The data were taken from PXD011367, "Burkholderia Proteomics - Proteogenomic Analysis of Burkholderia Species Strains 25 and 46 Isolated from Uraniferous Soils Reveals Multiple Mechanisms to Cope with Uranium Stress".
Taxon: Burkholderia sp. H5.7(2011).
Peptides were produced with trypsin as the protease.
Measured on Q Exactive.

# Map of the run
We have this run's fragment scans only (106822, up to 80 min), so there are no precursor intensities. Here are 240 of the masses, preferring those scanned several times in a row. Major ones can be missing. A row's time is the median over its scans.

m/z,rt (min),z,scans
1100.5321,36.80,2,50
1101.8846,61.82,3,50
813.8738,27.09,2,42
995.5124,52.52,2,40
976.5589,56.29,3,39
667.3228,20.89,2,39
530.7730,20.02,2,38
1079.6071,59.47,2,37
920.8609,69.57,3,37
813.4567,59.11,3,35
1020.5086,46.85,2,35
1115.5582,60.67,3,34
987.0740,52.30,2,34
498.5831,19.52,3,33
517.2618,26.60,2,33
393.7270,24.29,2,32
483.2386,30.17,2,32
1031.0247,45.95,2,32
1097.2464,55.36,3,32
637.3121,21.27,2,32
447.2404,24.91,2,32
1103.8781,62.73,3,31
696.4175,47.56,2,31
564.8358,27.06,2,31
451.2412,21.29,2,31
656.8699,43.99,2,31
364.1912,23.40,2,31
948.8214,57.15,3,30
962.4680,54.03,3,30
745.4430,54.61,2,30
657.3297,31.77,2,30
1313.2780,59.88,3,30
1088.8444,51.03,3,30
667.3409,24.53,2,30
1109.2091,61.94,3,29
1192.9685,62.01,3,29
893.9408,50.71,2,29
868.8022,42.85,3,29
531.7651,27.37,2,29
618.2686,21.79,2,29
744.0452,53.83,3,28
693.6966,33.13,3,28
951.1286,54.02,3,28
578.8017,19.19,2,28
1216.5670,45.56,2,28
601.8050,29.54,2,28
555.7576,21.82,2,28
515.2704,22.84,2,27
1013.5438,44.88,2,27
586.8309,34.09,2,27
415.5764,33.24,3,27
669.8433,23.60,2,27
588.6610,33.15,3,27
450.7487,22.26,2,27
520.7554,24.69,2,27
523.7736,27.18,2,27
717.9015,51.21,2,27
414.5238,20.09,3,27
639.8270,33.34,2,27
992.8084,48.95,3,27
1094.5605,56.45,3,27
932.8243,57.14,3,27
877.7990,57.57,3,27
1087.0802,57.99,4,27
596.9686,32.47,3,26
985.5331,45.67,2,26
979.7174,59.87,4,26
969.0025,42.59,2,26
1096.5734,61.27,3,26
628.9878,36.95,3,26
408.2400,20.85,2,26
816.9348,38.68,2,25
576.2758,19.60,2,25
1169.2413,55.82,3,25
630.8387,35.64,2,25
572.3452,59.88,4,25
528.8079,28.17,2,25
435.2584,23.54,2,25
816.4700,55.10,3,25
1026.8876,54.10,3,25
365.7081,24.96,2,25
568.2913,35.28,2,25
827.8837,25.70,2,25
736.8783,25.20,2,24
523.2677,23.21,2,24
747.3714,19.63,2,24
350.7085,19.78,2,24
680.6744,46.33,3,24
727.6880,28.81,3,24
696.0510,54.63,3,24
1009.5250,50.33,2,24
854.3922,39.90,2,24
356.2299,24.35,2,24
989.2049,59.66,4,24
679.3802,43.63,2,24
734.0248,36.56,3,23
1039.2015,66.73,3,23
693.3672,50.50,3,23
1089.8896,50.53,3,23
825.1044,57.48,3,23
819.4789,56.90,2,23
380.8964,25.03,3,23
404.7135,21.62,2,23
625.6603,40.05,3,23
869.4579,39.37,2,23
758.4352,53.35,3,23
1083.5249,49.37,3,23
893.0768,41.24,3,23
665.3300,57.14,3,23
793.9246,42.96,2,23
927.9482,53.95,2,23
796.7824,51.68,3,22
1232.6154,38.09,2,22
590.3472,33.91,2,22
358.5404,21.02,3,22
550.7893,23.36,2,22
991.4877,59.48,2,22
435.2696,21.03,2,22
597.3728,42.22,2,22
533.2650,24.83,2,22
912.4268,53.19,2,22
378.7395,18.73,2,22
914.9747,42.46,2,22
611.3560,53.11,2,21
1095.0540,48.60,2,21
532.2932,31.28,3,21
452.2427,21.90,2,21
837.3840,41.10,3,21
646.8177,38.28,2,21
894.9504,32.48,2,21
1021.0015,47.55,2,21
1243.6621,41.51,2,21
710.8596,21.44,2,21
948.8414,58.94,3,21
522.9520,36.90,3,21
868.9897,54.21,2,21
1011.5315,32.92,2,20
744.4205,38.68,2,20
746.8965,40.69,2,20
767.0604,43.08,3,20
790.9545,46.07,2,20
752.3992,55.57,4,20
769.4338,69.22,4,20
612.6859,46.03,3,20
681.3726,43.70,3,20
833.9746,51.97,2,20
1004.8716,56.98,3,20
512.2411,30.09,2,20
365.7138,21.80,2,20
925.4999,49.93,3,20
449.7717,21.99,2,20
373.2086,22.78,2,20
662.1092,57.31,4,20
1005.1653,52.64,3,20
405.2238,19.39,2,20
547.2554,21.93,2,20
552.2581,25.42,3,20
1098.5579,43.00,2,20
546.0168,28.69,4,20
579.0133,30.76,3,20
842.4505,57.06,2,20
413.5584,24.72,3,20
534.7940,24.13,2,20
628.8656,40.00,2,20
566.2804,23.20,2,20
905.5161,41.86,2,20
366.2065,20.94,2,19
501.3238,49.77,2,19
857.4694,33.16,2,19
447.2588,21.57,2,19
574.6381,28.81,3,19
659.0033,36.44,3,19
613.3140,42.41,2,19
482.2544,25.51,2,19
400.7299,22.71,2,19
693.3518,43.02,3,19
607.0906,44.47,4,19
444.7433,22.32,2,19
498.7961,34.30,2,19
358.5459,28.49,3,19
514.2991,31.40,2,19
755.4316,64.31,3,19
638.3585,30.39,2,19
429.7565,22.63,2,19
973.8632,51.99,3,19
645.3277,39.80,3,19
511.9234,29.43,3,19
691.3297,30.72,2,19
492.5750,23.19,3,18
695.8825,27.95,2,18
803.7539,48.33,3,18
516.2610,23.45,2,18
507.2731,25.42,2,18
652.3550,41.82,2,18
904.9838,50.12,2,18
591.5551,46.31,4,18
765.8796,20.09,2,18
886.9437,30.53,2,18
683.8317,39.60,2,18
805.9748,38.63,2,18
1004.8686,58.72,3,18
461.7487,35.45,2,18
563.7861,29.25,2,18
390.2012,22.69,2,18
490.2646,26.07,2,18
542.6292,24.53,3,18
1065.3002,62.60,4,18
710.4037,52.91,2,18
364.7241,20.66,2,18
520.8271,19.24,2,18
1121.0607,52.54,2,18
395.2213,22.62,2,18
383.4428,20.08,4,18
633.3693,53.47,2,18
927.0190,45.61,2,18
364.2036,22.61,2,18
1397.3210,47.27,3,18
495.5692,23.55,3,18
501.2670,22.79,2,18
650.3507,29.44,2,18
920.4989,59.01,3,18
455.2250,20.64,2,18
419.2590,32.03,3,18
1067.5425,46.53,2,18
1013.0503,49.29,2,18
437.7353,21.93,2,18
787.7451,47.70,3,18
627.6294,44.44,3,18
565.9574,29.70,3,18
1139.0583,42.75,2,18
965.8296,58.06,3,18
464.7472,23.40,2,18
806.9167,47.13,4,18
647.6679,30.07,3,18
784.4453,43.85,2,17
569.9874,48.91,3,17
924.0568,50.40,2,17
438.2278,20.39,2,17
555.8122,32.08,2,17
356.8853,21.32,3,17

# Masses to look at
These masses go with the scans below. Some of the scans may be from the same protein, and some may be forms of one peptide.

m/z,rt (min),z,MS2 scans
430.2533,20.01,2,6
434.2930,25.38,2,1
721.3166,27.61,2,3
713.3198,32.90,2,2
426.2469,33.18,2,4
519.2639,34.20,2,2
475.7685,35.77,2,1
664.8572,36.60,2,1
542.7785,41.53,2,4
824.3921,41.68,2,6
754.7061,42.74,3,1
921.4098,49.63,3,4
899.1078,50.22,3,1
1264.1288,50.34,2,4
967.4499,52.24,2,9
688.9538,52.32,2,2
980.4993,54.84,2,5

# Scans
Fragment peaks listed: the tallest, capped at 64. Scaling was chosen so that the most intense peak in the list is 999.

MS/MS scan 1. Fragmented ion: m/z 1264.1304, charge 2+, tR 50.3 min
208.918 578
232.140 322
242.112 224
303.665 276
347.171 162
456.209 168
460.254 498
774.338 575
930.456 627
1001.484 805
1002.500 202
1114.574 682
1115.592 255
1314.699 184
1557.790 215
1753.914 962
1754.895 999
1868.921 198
Proposed sequence: TGTVNWDPVDQTVLANEQVIDGR (prob. 90%)
Fragment annotation: 232.14 y2; 242.11 b3-H2O; 347.17 y3; 456.21 b5-NH3; 460.25 y4; 774.34 b7; 930.46 y8; 1001.48 y9; 1114.57 y10; 1314.70 y12; 1557.79 y14; 1753.91 y16; 1868.92 y17

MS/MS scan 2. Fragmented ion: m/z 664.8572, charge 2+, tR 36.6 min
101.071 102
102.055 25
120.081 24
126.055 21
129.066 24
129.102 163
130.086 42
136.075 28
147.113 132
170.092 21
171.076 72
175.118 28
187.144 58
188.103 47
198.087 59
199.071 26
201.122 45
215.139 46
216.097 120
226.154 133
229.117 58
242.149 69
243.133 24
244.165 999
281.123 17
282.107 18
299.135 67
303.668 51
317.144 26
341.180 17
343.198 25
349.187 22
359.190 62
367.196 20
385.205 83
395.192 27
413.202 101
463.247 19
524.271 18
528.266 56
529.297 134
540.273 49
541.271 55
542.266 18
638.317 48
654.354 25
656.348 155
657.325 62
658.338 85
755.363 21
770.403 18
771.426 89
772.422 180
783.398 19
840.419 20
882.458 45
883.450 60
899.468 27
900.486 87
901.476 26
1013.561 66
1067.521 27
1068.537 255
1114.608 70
Proposed sequence: QSTIQLEGLDPK (prob. 99%)
Fragment annotation: 101.07 a1; 102.06 Imm-E; 129.10 y1-H2O; 130.09 y1-NH3; 147.11 y1; 187.14 internal-TI-CO; 188.10 a2; 198.09 b2-H2O; 199.07 b2-NH3; 201.12 internal-LD-CO; 215.14 internal-TI; 216.10 b2; 226.15 y2-H2O; 229.12 internal-LD; 242.15 internal-IQ; 243.13 internal-LE; 244.17 y2; 299.14 b3-H2O; 317.14 b3; 341.18 y3-H2O; 343.20 internal-TIQ; 359.19 y3; 413.20 b4-NH3; 529.30 y5; 540.27 b5-H2O; 656.35 prec-NH3^2; 658.34 y6; 771.43 y7; 882.46 y8-NH3

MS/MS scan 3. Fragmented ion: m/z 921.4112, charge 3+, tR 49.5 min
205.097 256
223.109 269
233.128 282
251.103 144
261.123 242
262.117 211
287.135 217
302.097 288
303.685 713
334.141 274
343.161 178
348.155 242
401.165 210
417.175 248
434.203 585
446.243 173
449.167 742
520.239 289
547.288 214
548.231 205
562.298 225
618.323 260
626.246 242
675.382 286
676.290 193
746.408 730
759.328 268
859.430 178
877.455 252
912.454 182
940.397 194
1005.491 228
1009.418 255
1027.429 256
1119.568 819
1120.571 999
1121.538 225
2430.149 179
Proposed sequence: no confident match

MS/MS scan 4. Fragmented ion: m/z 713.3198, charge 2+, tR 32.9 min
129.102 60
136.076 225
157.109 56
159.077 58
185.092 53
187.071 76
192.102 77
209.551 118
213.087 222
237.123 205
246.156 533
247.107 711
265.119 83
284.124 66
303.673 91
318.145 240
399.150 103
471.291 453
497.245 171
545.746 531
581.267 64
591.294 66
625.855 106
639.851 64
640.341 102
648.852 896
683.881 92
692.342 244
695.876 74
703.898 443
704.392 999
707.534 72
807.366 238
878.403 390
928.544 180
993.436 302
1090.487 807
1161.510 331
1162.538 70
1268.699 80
Proposed sequence: YTAPDADTMVDAR (prob. 99%)
Fragment annotation: 136.08 Imm-Y; 157.11 y1-H2O; 159.08 internal-DA-CO; 185.09 internal-PD-CO; 187.07 internal-DA; 213.09 internal-PD; 237.12 a2; 246.16 y2; 247.11 b2-H2O; 265.12 b2; 284.12 internal-APD; 318.15 b3-H2O; 399.15 internal-PDAD; 545.75 y10^2; 581.27 y11^2; 591.29 y5; 692.34 y6; 807.37 y7; 878.40 y8; 993.44 y9; 1090.49 y10; 1161.51 y11

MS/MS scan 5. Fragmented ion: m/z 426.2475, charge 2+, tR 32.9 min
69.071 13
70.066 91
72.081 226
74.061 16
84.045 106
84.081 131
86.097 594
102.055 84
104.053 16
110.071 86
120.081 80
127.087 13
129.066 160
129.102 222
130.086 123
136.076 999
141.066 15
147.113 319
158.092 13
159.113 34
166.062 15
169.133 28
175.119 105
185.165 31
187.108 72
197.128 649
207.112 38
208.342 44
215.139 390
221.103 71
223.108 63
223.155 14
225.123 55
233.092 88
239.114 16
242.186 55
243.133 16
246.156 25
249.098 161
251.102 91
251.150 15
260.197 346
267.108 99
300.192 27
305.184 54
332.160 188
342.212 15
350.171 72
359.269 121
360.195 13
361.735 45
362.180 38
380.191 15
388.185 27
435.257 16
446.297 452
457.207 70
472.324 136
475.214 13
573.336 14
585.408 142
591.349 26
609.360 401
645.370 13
Proposed sequence: EIYSVLK (prob. 99%)
Fragment annotation: 72.08 Imm-V; 84.05 Imm-E-H2O; 84.08 Imm-K-NH3; 86.10 Imm-L/I; 102.06 a1; 129.10 y1-H2O; 130.09 y1-NH3; 136.08 Imm-Y; 147.11 y1; 159.11 internal-SV-CO; 187.11 internal-SV; 215.14 a2; 223.11 internal-YS-CO; 225.12 b2-H2O; 233.09 internal-YS-H2O; 242.19 y2-H2O; 243.13 b2; 251.10 internal-YS; 260.20 y2; 300.19 internal-SVL; 305.18 y5^2; 332.16 internal-YSV-H2O; 350.17 internal-YSV; 359.27 y3; 388.19 b3-H2O; 446.30 y4; 475.21 b4-H2O; 591.35 y5-H2O; 609.36 y5

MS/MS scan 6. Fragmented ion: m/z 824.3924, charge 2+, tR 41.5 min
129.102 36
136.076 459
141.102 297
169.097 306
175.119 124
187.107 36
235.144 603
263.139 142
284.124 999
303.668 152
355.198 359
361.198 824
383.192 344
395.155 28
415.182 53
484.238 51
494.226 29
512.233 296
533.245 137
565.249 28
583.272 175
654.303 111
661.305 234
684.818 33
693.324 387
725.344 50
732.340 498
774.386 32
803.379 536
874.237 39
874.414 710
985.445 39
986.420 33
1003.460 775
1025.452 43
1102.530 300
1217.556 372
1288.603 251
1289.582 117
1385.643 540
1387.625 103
Proposed sequence: YVPADVEAAAQGDWR (prob. 99%)
Fragment annotation: 136.08 Imm-Y; 141.10 internal-PA-CO; 169.10 internal-PA; 175.12 y1; 235.14 a2; 263.14 b2; 284.12 internal-PAD; 361.20 y2; 383.19 internal-VPAD; 415.18 internal-ADVE; 512.23 internal-PADVE; 533.25 y4; 583.27 internal-PADVEA; 661.31 y5; 684.82 y13-NH3^2; 693.32 y13^2; 732.34 y6; 803.38 y7; 874.41 y8; 985.45 y9-H2O; 1003.46 y9; 1102.53 y10; 1217.56 y11; 1288.60 y12; 1385.64 y13

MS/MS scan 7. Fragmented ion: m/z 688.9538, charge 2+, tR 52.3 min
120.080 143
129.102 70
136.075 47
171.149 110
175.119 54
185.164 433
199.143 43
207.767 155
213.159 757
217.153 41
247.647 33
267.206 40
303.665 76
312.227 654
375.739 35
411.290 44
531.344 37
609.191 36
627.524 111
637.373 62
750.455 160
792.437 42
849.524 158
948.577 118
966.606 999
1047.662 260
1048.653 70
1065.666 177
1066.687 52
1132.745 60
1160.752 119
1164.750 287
Proposed sequence: IVVVPGRLVNIVV (prob. 90%)
Fragment annotation: 185.16 a2; 199.14 y2-H2O; 213.16 b2; 217.15 y2; 312.23 b3; 411.29 b4; 637.37 internal-PGRLVN; 966.61 y9; 1047.66 b10; 1048.65 y10-NH3; 1065.67 y10; 1132.75 a11; 1160.75 b11; 1164.75 y11

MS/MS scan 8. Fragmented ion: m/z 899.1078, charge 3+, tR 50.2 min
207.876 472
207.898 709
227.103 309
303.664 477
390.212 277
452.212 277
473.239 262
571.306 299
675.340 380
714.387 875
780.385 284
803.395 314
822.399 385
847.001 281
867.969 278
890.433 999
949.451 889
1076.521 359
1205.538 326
Proposed sequence: LFTM[Oxidation]FAAPPEQQLEWSGAGVEGASR (prob. 90%)
Fragment annotation: 227.10 internal-PE; 390.21 y4; 452.21 internal-PPEQ; 675.34 y7; 780.39 b7-H2O; 803.40 y9; 890.43 y10; 949.45 y18^2; 1076.52 y11; 1205.54 y12

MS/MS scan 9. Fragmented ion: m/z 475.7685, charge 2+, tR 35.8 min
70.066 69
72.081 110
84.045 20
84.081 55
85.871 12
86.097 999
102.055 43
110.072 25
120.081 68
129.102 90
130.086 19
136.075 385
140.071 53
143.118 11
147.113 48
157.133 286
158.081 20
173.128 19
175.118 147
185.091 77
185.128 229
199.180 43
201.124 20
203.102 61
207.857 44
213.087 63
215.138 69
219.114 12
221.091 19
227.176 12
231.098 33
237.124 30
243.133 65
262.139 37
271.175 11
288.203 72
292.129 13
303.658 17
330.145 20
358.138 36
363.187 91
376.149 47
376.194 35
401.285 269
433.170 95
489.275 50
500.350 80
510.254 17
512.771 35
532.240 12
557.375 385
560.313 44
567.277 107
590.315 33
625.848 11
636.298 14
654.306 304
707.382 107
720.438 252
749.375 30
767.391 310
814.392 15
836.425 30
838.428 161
Proposed sequence: ETYGVLLR (prob. 99%)
Fragment annotation: 72.08 Imm-V; 84.05 Imm-E-H2O; 86.10 Imm-L/I; 102.06 a1; 136.08 Imm-Y; 175.12 y1; 199.18 internal-LL-CO; 203.10 a2; 213.09 b2-H2O; 221.09 internal-YG; 227.18 internal-LL; 231.10 b2; 271.18 y2-NH3; 288.20 y2; 376.15 b3-H2O; 401.29 y3; 433.17 b4-H2O; 500.35 y4; 532.24 b5-H2O; 557.38 y5; 720.44 y6
Probable co-eluting peptide: LALSGFTDK, charge 2, m/z 476.26; its peaks: 147.11 y1; 185.13 b2; 262.14 y2; 363.19 y3; 510.25 y4; 567.28 y5; 654.31 y6; 767.39 y7; 838.43 y8

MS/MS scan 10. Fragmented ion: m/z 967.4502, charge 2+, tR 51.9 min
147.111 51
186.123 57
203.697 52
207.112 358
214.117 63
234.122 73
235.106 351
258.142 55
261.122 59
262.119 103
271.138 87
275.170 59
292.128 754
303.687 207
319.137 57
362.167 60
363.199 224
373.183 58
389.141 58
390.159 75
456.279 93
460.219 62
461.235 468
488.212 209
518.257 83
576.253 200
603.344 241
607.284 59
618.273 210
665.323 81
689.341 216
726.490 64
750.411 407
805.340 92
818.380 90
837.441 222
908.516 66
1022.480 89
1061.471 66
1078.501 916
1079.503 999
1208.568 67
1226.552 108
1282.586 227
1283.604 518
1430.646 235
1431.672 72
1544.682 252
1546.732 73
Proposed sequence: SFGVNFGFPYELDGEQK (prob. 99%)
Fragment annotation: 147.11 y1; 186.12 internal-VN-CO; 207.11 a2; 214.12 internal-VN; 234.12 internal-NF-CO; 235.11 b2; 258.14 y2-NH3; 261.12 internal-PY; 262.12 internal-NF; 271.14 internal-GVN; 275.17 y2; 292.13 b3; 319.14 internal-NFG; 373.18 b4-H2O; 461.24 y4; 488.21 b5-NH3; 576.25 y5; 618.27 internal-PYELD; 689.34 y6; 818.38 y7; 1061.47 y9-NH3; 1078.50 y9; 1079.50 y9 isotope; 1282.59 y11

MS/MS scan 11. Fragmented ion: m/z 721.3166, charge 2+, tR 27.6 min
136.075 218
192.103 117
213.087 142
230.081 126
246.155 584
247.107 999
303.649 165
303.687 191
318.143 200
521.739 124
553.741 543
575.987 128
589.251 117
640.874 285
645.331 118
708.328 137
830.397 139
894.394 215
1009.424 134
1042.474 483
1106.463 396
Compared with scan 4, this peptide measures about 15.99 Da heavier. The peaks in common include scan 4's y2. Moved by the same mass, divided by the ion's charge: scan 4's y6 to 708.33, y8 to 894.39, y9 to 1009.42, y10 to 1106.46, y10^2 to 553.74.
Proposed sequence: YTAPDADTM[Oxidation]VDAR (prob. 99%)
Fragment annotation: 136.08 Imm-Y; 213.09 internal-PD; 246.16 y2; 247.11 b2-H2O; 318.14 b3-H2O; 521.74 y10-CH4SO^2; 553.74 y10^2; 589.25 y11^2; 708.33 y6; 830.40 y8-CH4SO; 894.39 y8; 1009.42 y9; 1042.47 y10-CH4SO; 1106.46 y10

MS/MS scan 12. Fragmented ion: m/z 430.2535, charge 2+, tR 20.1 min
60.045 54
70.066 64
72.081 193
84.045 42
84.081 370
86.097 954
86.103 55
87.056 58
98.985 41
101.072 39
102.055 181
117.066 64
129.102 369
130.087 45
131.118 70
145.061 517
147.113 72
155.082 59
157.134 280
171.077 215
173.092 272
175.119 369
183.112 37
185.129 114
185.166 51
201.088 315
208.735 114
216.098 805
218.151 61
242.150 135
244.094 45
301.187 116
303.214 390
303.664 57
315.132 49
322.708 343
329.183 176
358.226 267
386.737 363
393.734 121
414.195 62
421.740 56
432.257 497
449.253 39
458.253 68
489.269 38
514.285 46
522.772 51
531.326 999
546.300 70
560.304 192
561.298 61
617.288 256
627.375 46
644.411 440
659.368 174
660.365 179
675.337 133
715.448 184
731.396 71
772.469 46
Proposed sequence: SGALVEKR (prob. 99%)
Fragment annotation: 60.05 a1; 72.08 Imm-V; 84.05 Imm-E-H2O; 84.08 Imm-K-NH3; 86.10 Imm-L/I; 102.06 Imm-E; 117.07 a2; 145.06 b2; 157.13 internal-AL-CO; 175.12 y1; 185.13 internal-AL; 216.10 b3; 242.15 internal-GAL; 301.19 a4; 303.21 y2; 322.71 y5^2; 329.18 b4; 358.23 y6^2; 386.74 y7^2; 421.74 prec-NH3^2; 432.26 y3; 531.33 y4; 644.41 y5; 715.45 y6; 772.47 y7

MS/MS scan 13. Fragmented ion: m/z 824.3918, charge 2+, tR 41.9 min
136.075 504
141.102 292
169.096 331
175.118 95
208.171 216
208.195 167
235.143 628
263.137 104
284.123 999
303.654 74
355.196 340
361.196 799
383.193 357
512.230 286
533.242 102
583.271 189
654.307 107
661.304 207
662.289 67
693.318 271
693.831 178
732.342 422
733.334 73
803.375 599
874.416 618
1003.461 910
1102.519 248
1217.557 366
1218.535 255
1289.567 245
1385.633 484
Same precursor as scan 6 and at about the same time. Recurring here: scan 6's y6, y7, y8, y9, y10, y11, y13 and y13^2.
Proposed sequence: YVPADVEAAAQGDWR (prob. 99%)
Fragment annotation: 136.08 Imm-Y; 141.10 internal-PA-CO; 169.10 internal-PA; 175.12 y1; 235.14 a2; 263.14 b2; 284.12 internal-PAD; 361.20 y2; 383.19 internal-VPAD; 512.23 internal-PADVE; 533.24 y4; 583.27 internal-PADVEA; 661.30 y5; 693.32 y13^2; 732.34 y6; 803.38 y7; 874.42 y8; 1003.46 y9; 1102.52 y10; 1217.56 y11; 1385.63 y13

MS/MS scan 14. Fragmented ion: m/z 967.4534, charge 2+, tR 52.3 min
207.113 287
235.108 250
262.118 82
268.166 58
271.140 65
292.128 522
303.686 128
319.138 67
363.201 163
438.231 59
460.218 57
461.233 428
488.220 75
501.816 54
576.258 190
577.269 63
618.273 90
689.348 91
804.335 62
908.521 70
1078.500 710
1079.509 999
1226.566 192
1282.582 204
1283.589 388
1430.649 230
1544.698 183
The same precursor as scan 10 and at about the same time. Shared peaks include scan 10's b2, b3, y4, y5, y6, y9 and y11.
Proposed sequence: SFGVNFGFPYELDGEQK (prob. 90%)
Fragment annotation: 207.11 a2; 235.11 b2; 262.12 internal-NF; 271.14 internal-GVN; 292.13 b3; 319.14 internal-NFG; 461.23 y4; 488.22 b5-NH3; 576.26 y5; 618.27 internal-PYELD; 689.35 y6; 1078.50 y9; 1282.58 y11

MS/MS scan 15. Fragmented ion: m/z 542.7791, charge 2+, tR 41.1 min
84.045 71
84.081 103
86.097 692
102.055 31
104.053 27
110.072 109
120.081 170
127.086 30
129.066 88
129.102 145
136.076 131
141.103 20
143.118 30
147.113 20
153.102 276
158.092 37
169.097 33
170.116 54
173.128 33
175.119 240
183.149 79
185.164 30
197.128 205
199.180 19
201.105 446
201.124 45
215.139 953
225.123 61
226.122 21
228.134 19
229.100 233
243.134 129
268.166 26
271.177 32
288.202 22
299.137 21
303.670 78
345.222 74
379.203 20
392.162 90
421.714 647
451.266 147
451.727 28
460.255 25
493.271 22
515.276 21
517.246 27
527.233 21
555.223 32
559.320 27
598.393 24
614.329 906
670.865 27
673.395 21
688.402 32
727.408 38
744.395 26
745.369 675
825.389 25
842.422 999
Proposed sequence: EIPMYYLR (prob. 99%)
Fragment annotation: 84.05 Imm-E-H2O; 86.10 Imm-L/I; 102.06 a1; 104.05 Imm-M; 136.08 Imm-Y; 158.09 y1-NH3; 175.12 y1; 201.11 internal-PM-CO; 215.14 a2; 225.12 b2-H2O; 229.10 internal-PM; 243.13 b2; 271.18 y2-NH3; 288.20 y2; 392.16 internal-PMY; 421.71 y6^2; 451.27 y3; 555.22 internal-PMYY; 614.33 y4; 745.37 y5; 825.39 y6-NH3; 842.42 y6

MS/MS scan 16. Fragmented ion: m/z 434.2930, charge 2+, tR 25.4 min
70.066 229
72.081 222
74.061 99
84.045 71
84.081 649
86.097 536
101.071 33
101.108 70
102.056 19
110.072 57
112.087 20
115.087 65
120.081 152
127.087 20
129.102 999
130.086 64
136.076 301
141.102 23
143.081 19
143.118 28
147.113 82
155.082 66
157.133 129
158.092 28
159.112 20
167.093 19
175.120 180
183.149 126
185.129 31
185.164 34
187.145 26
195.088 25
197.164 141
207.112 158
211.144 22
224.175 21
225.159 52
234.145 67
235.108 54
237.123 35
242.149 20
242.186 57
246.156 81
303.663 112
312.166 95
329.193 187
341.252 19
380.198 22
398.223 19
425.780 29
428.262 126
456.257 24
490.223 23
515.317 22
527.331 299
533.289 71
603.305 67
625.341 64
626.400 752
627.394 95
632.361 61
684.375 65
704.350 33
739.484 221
Proposed sequence: KIVVVPGR (prob. 99%)
Fragment annotation: 70.07 Imm-P; 72.08 Imm-V; 84.08 Imm-K-NH3; 86.10 Imm-L/I; 101.11 a1; 112.09 Imm-R-NH3; 127.09 internal-PG-CO; 155.08 internal-PG; 158.09 y1-NH3; 175.12 y1; 224.18 b2-H2O; 225.16 b2-NH3; 242.19 b2; 312.17 y3-NH3; 329.19 y3; 341.25 b3; 425.78 prec-NH3^2; 428.26 y4; 527.33 y5; 626.40 y6; 739.48 y7

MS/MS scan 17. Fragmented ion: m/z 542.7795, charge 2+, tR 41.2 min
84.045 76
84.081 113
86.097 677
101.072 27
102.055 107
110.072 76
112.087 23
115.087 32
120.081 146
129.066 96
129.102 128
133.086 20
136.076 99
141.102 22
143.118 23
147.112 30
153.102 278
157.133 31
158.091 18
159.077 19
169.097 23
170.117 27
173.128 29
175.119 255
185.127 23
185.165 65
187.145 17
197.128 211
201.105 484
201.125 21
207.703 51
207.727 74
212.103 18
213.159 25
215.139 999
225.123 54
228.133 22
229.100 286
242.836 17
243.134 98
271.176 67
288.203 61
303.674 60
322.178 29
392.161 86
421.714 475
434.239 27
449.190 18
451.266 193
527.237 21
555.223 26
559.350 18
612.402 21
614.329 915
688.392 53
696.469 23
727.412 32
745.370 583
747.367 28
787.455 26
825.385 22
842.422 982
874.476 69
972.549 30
The same precursor as scan 15 and at about the same time. Recurring here: scan 15's b2, y1, y2, y3, y4, y5, y6 and y6^2.
Proposed sequence: EIPMYYLR (prob. 99%)
Fragment annotation: 84.05 Imm-E-H2O; 86.10 Imm-L/I; 102.06 a1; 112.09 Imm-R-NH3; 136.08 Imm-Y; 158.09 y1-NH3; 175.12 y1; 201.11 internal-PM-CO; 215.14 a2; 225.12 b2-H2O; 229.10 internal-PM; 243.13 b2; 271.18 y2-NH3; 288.20 y2; 322.18 b3-H2O; 392.16 internal-PMY; 421.71 y6^2; 434.24 y3-NH3; 451.27 y3; 555.22 internal-PMYY; 614.33 y4; 745.37 y5; 842.42 y6

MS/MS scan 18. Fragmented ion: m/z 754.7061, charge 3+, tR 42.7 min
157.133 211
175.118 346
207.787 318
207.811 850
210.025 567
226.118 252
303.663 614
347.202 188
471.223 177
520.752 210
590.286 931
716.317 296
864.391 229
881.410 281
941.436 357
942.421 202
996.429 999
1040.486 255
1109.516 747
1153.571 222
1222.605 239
Proposed sequence: SKNN[Deamidated]GVDPQVLIDQYGADTAR (prob. 75%); alternatively SKN[Deamidated]NGVDPQVLIDQYGADTAR (prob. 15%)
Fragment annotation, taking the likeliest candidate: 175.12 y1; 226.12 internal-PQ; 347.20 y3; 471.22 b9^2; 520.75 b10^2; 590.29 y6; 716.32 b7; 864.39 y8-NH3; 881.41 y8; 941.44 b9; 996.43 y9; 1040.49 b10; 1109.52 y10; 1153.57 b11; 1222.61 y11

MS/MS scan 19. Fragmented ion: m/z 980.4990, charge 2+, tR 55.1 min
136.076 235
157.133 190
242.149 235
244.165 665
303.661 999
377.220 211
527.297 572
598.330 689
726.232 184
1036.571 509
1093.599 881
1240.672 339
Proposed sequence: ALGYADEFGPLLDAPWPK (prob. 90%)
Fragment annotation: 136.08 Imm-Y; 157.13 a2; 242.15 b3; 244.17 y2; 527.30 y4; 598.33 y5; 1036.57 y9; 1093.60 y10; 1240.67 y11

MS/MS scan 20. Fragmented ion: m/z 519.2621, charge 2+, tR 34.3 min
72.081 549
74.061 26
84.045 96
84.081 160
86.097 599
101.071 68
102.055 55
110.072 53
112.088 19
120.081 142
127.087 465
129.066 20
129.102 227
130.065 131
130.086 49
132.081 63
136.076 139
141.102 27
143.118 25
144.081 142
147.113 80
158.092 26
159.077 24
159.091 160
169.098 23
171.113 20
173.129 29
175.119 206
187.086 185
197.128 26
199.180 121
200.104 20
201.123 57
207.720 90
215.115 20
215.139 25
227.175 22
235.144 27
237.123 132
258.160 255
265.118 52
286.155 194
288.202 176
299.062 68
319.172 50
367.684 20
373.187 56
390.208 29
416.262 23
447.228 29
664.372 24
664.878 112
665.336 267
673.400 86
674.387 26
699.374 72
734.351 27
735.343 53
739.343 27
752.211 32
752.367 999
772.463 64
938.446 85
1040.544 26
Proposed sequence: VWSFGATNR (prob. 95%)
Fragment annotation: 72.08 Imm-V; 74.06 Imm-T; 101.07 internal-GA-CO; 112.09 Imm-R-NH3; 120.08 Imm-F; 129.07 internal-GA; 158.09 y1-NH3; 159.09 Imm-W; 175.12 y1; 258.16 a2; 286.16 b2; 367.68 y7-H2O^2; 373.19 b3; 390.21 y3; 665.34 y6; 734.35 y7-H2O; 735.34 y7-NH3; 752.37 y7; 938.45 y8

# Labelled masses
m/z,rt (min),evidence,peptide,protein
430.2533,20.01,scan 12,SGALVEKR,leuS
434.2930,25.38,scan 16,KIVVVPGR,leuS
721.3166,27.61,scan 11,YTAPDADTM[Oxidation]VDAR,leuS
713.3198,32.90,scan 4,YTAPDADTMVDAR,leuS
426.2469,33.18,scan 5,EIYSVLK,leuS
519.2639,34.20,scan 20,VWSFGATNR,leuS
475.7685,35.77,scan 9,ETYGVLLR,leuS
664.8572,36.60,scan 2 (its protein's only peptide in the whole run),QSTIQLEGLDPK,DUF3717 domain-containing protein (A0A119M4Z7) (rests on one peptide)
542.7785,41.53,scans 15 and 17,EIPMYYLR,leuS
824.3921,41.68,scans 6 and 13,YVPADVEAAAQGDWR,leuS
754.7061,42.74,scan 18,SKNN[Deamidated]GVDPQVLIDQYGADTAR (site uncertain),leuS
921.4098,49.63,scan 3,no label,-
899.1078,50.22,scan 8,LFTM[Oxidation]FAAPPEQQLEWSGAGVEGASR,leuS
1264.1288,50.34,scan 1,TGTVNWDPVDQTVLANEQVIDGR,leuS
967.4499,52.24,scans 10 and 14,SFGVNFGFPYELDGEQK,leuS
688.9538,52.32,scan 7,IVVVPGRLVNIVV,leuS
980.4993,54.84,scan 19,ALGYADEFGPLLDAPWPK,leuS

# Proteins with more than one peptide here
- Scans 1, 4, 5, 6, 7, 8, 9, 10, 11, 12, 13, 14, 15, 16, 17, 18, 19 and 20: 14 peptides of Leucine--tRNA ligase (leuS, A0AAE8NIJ8, Burkholderia cepacia). These scans cover residues 5-19, 153-175, 179-194, 226-242, 509-521, 628-673, 678-686, 710-716, 754-761, 777-794 and 851-864 of its 864 residues.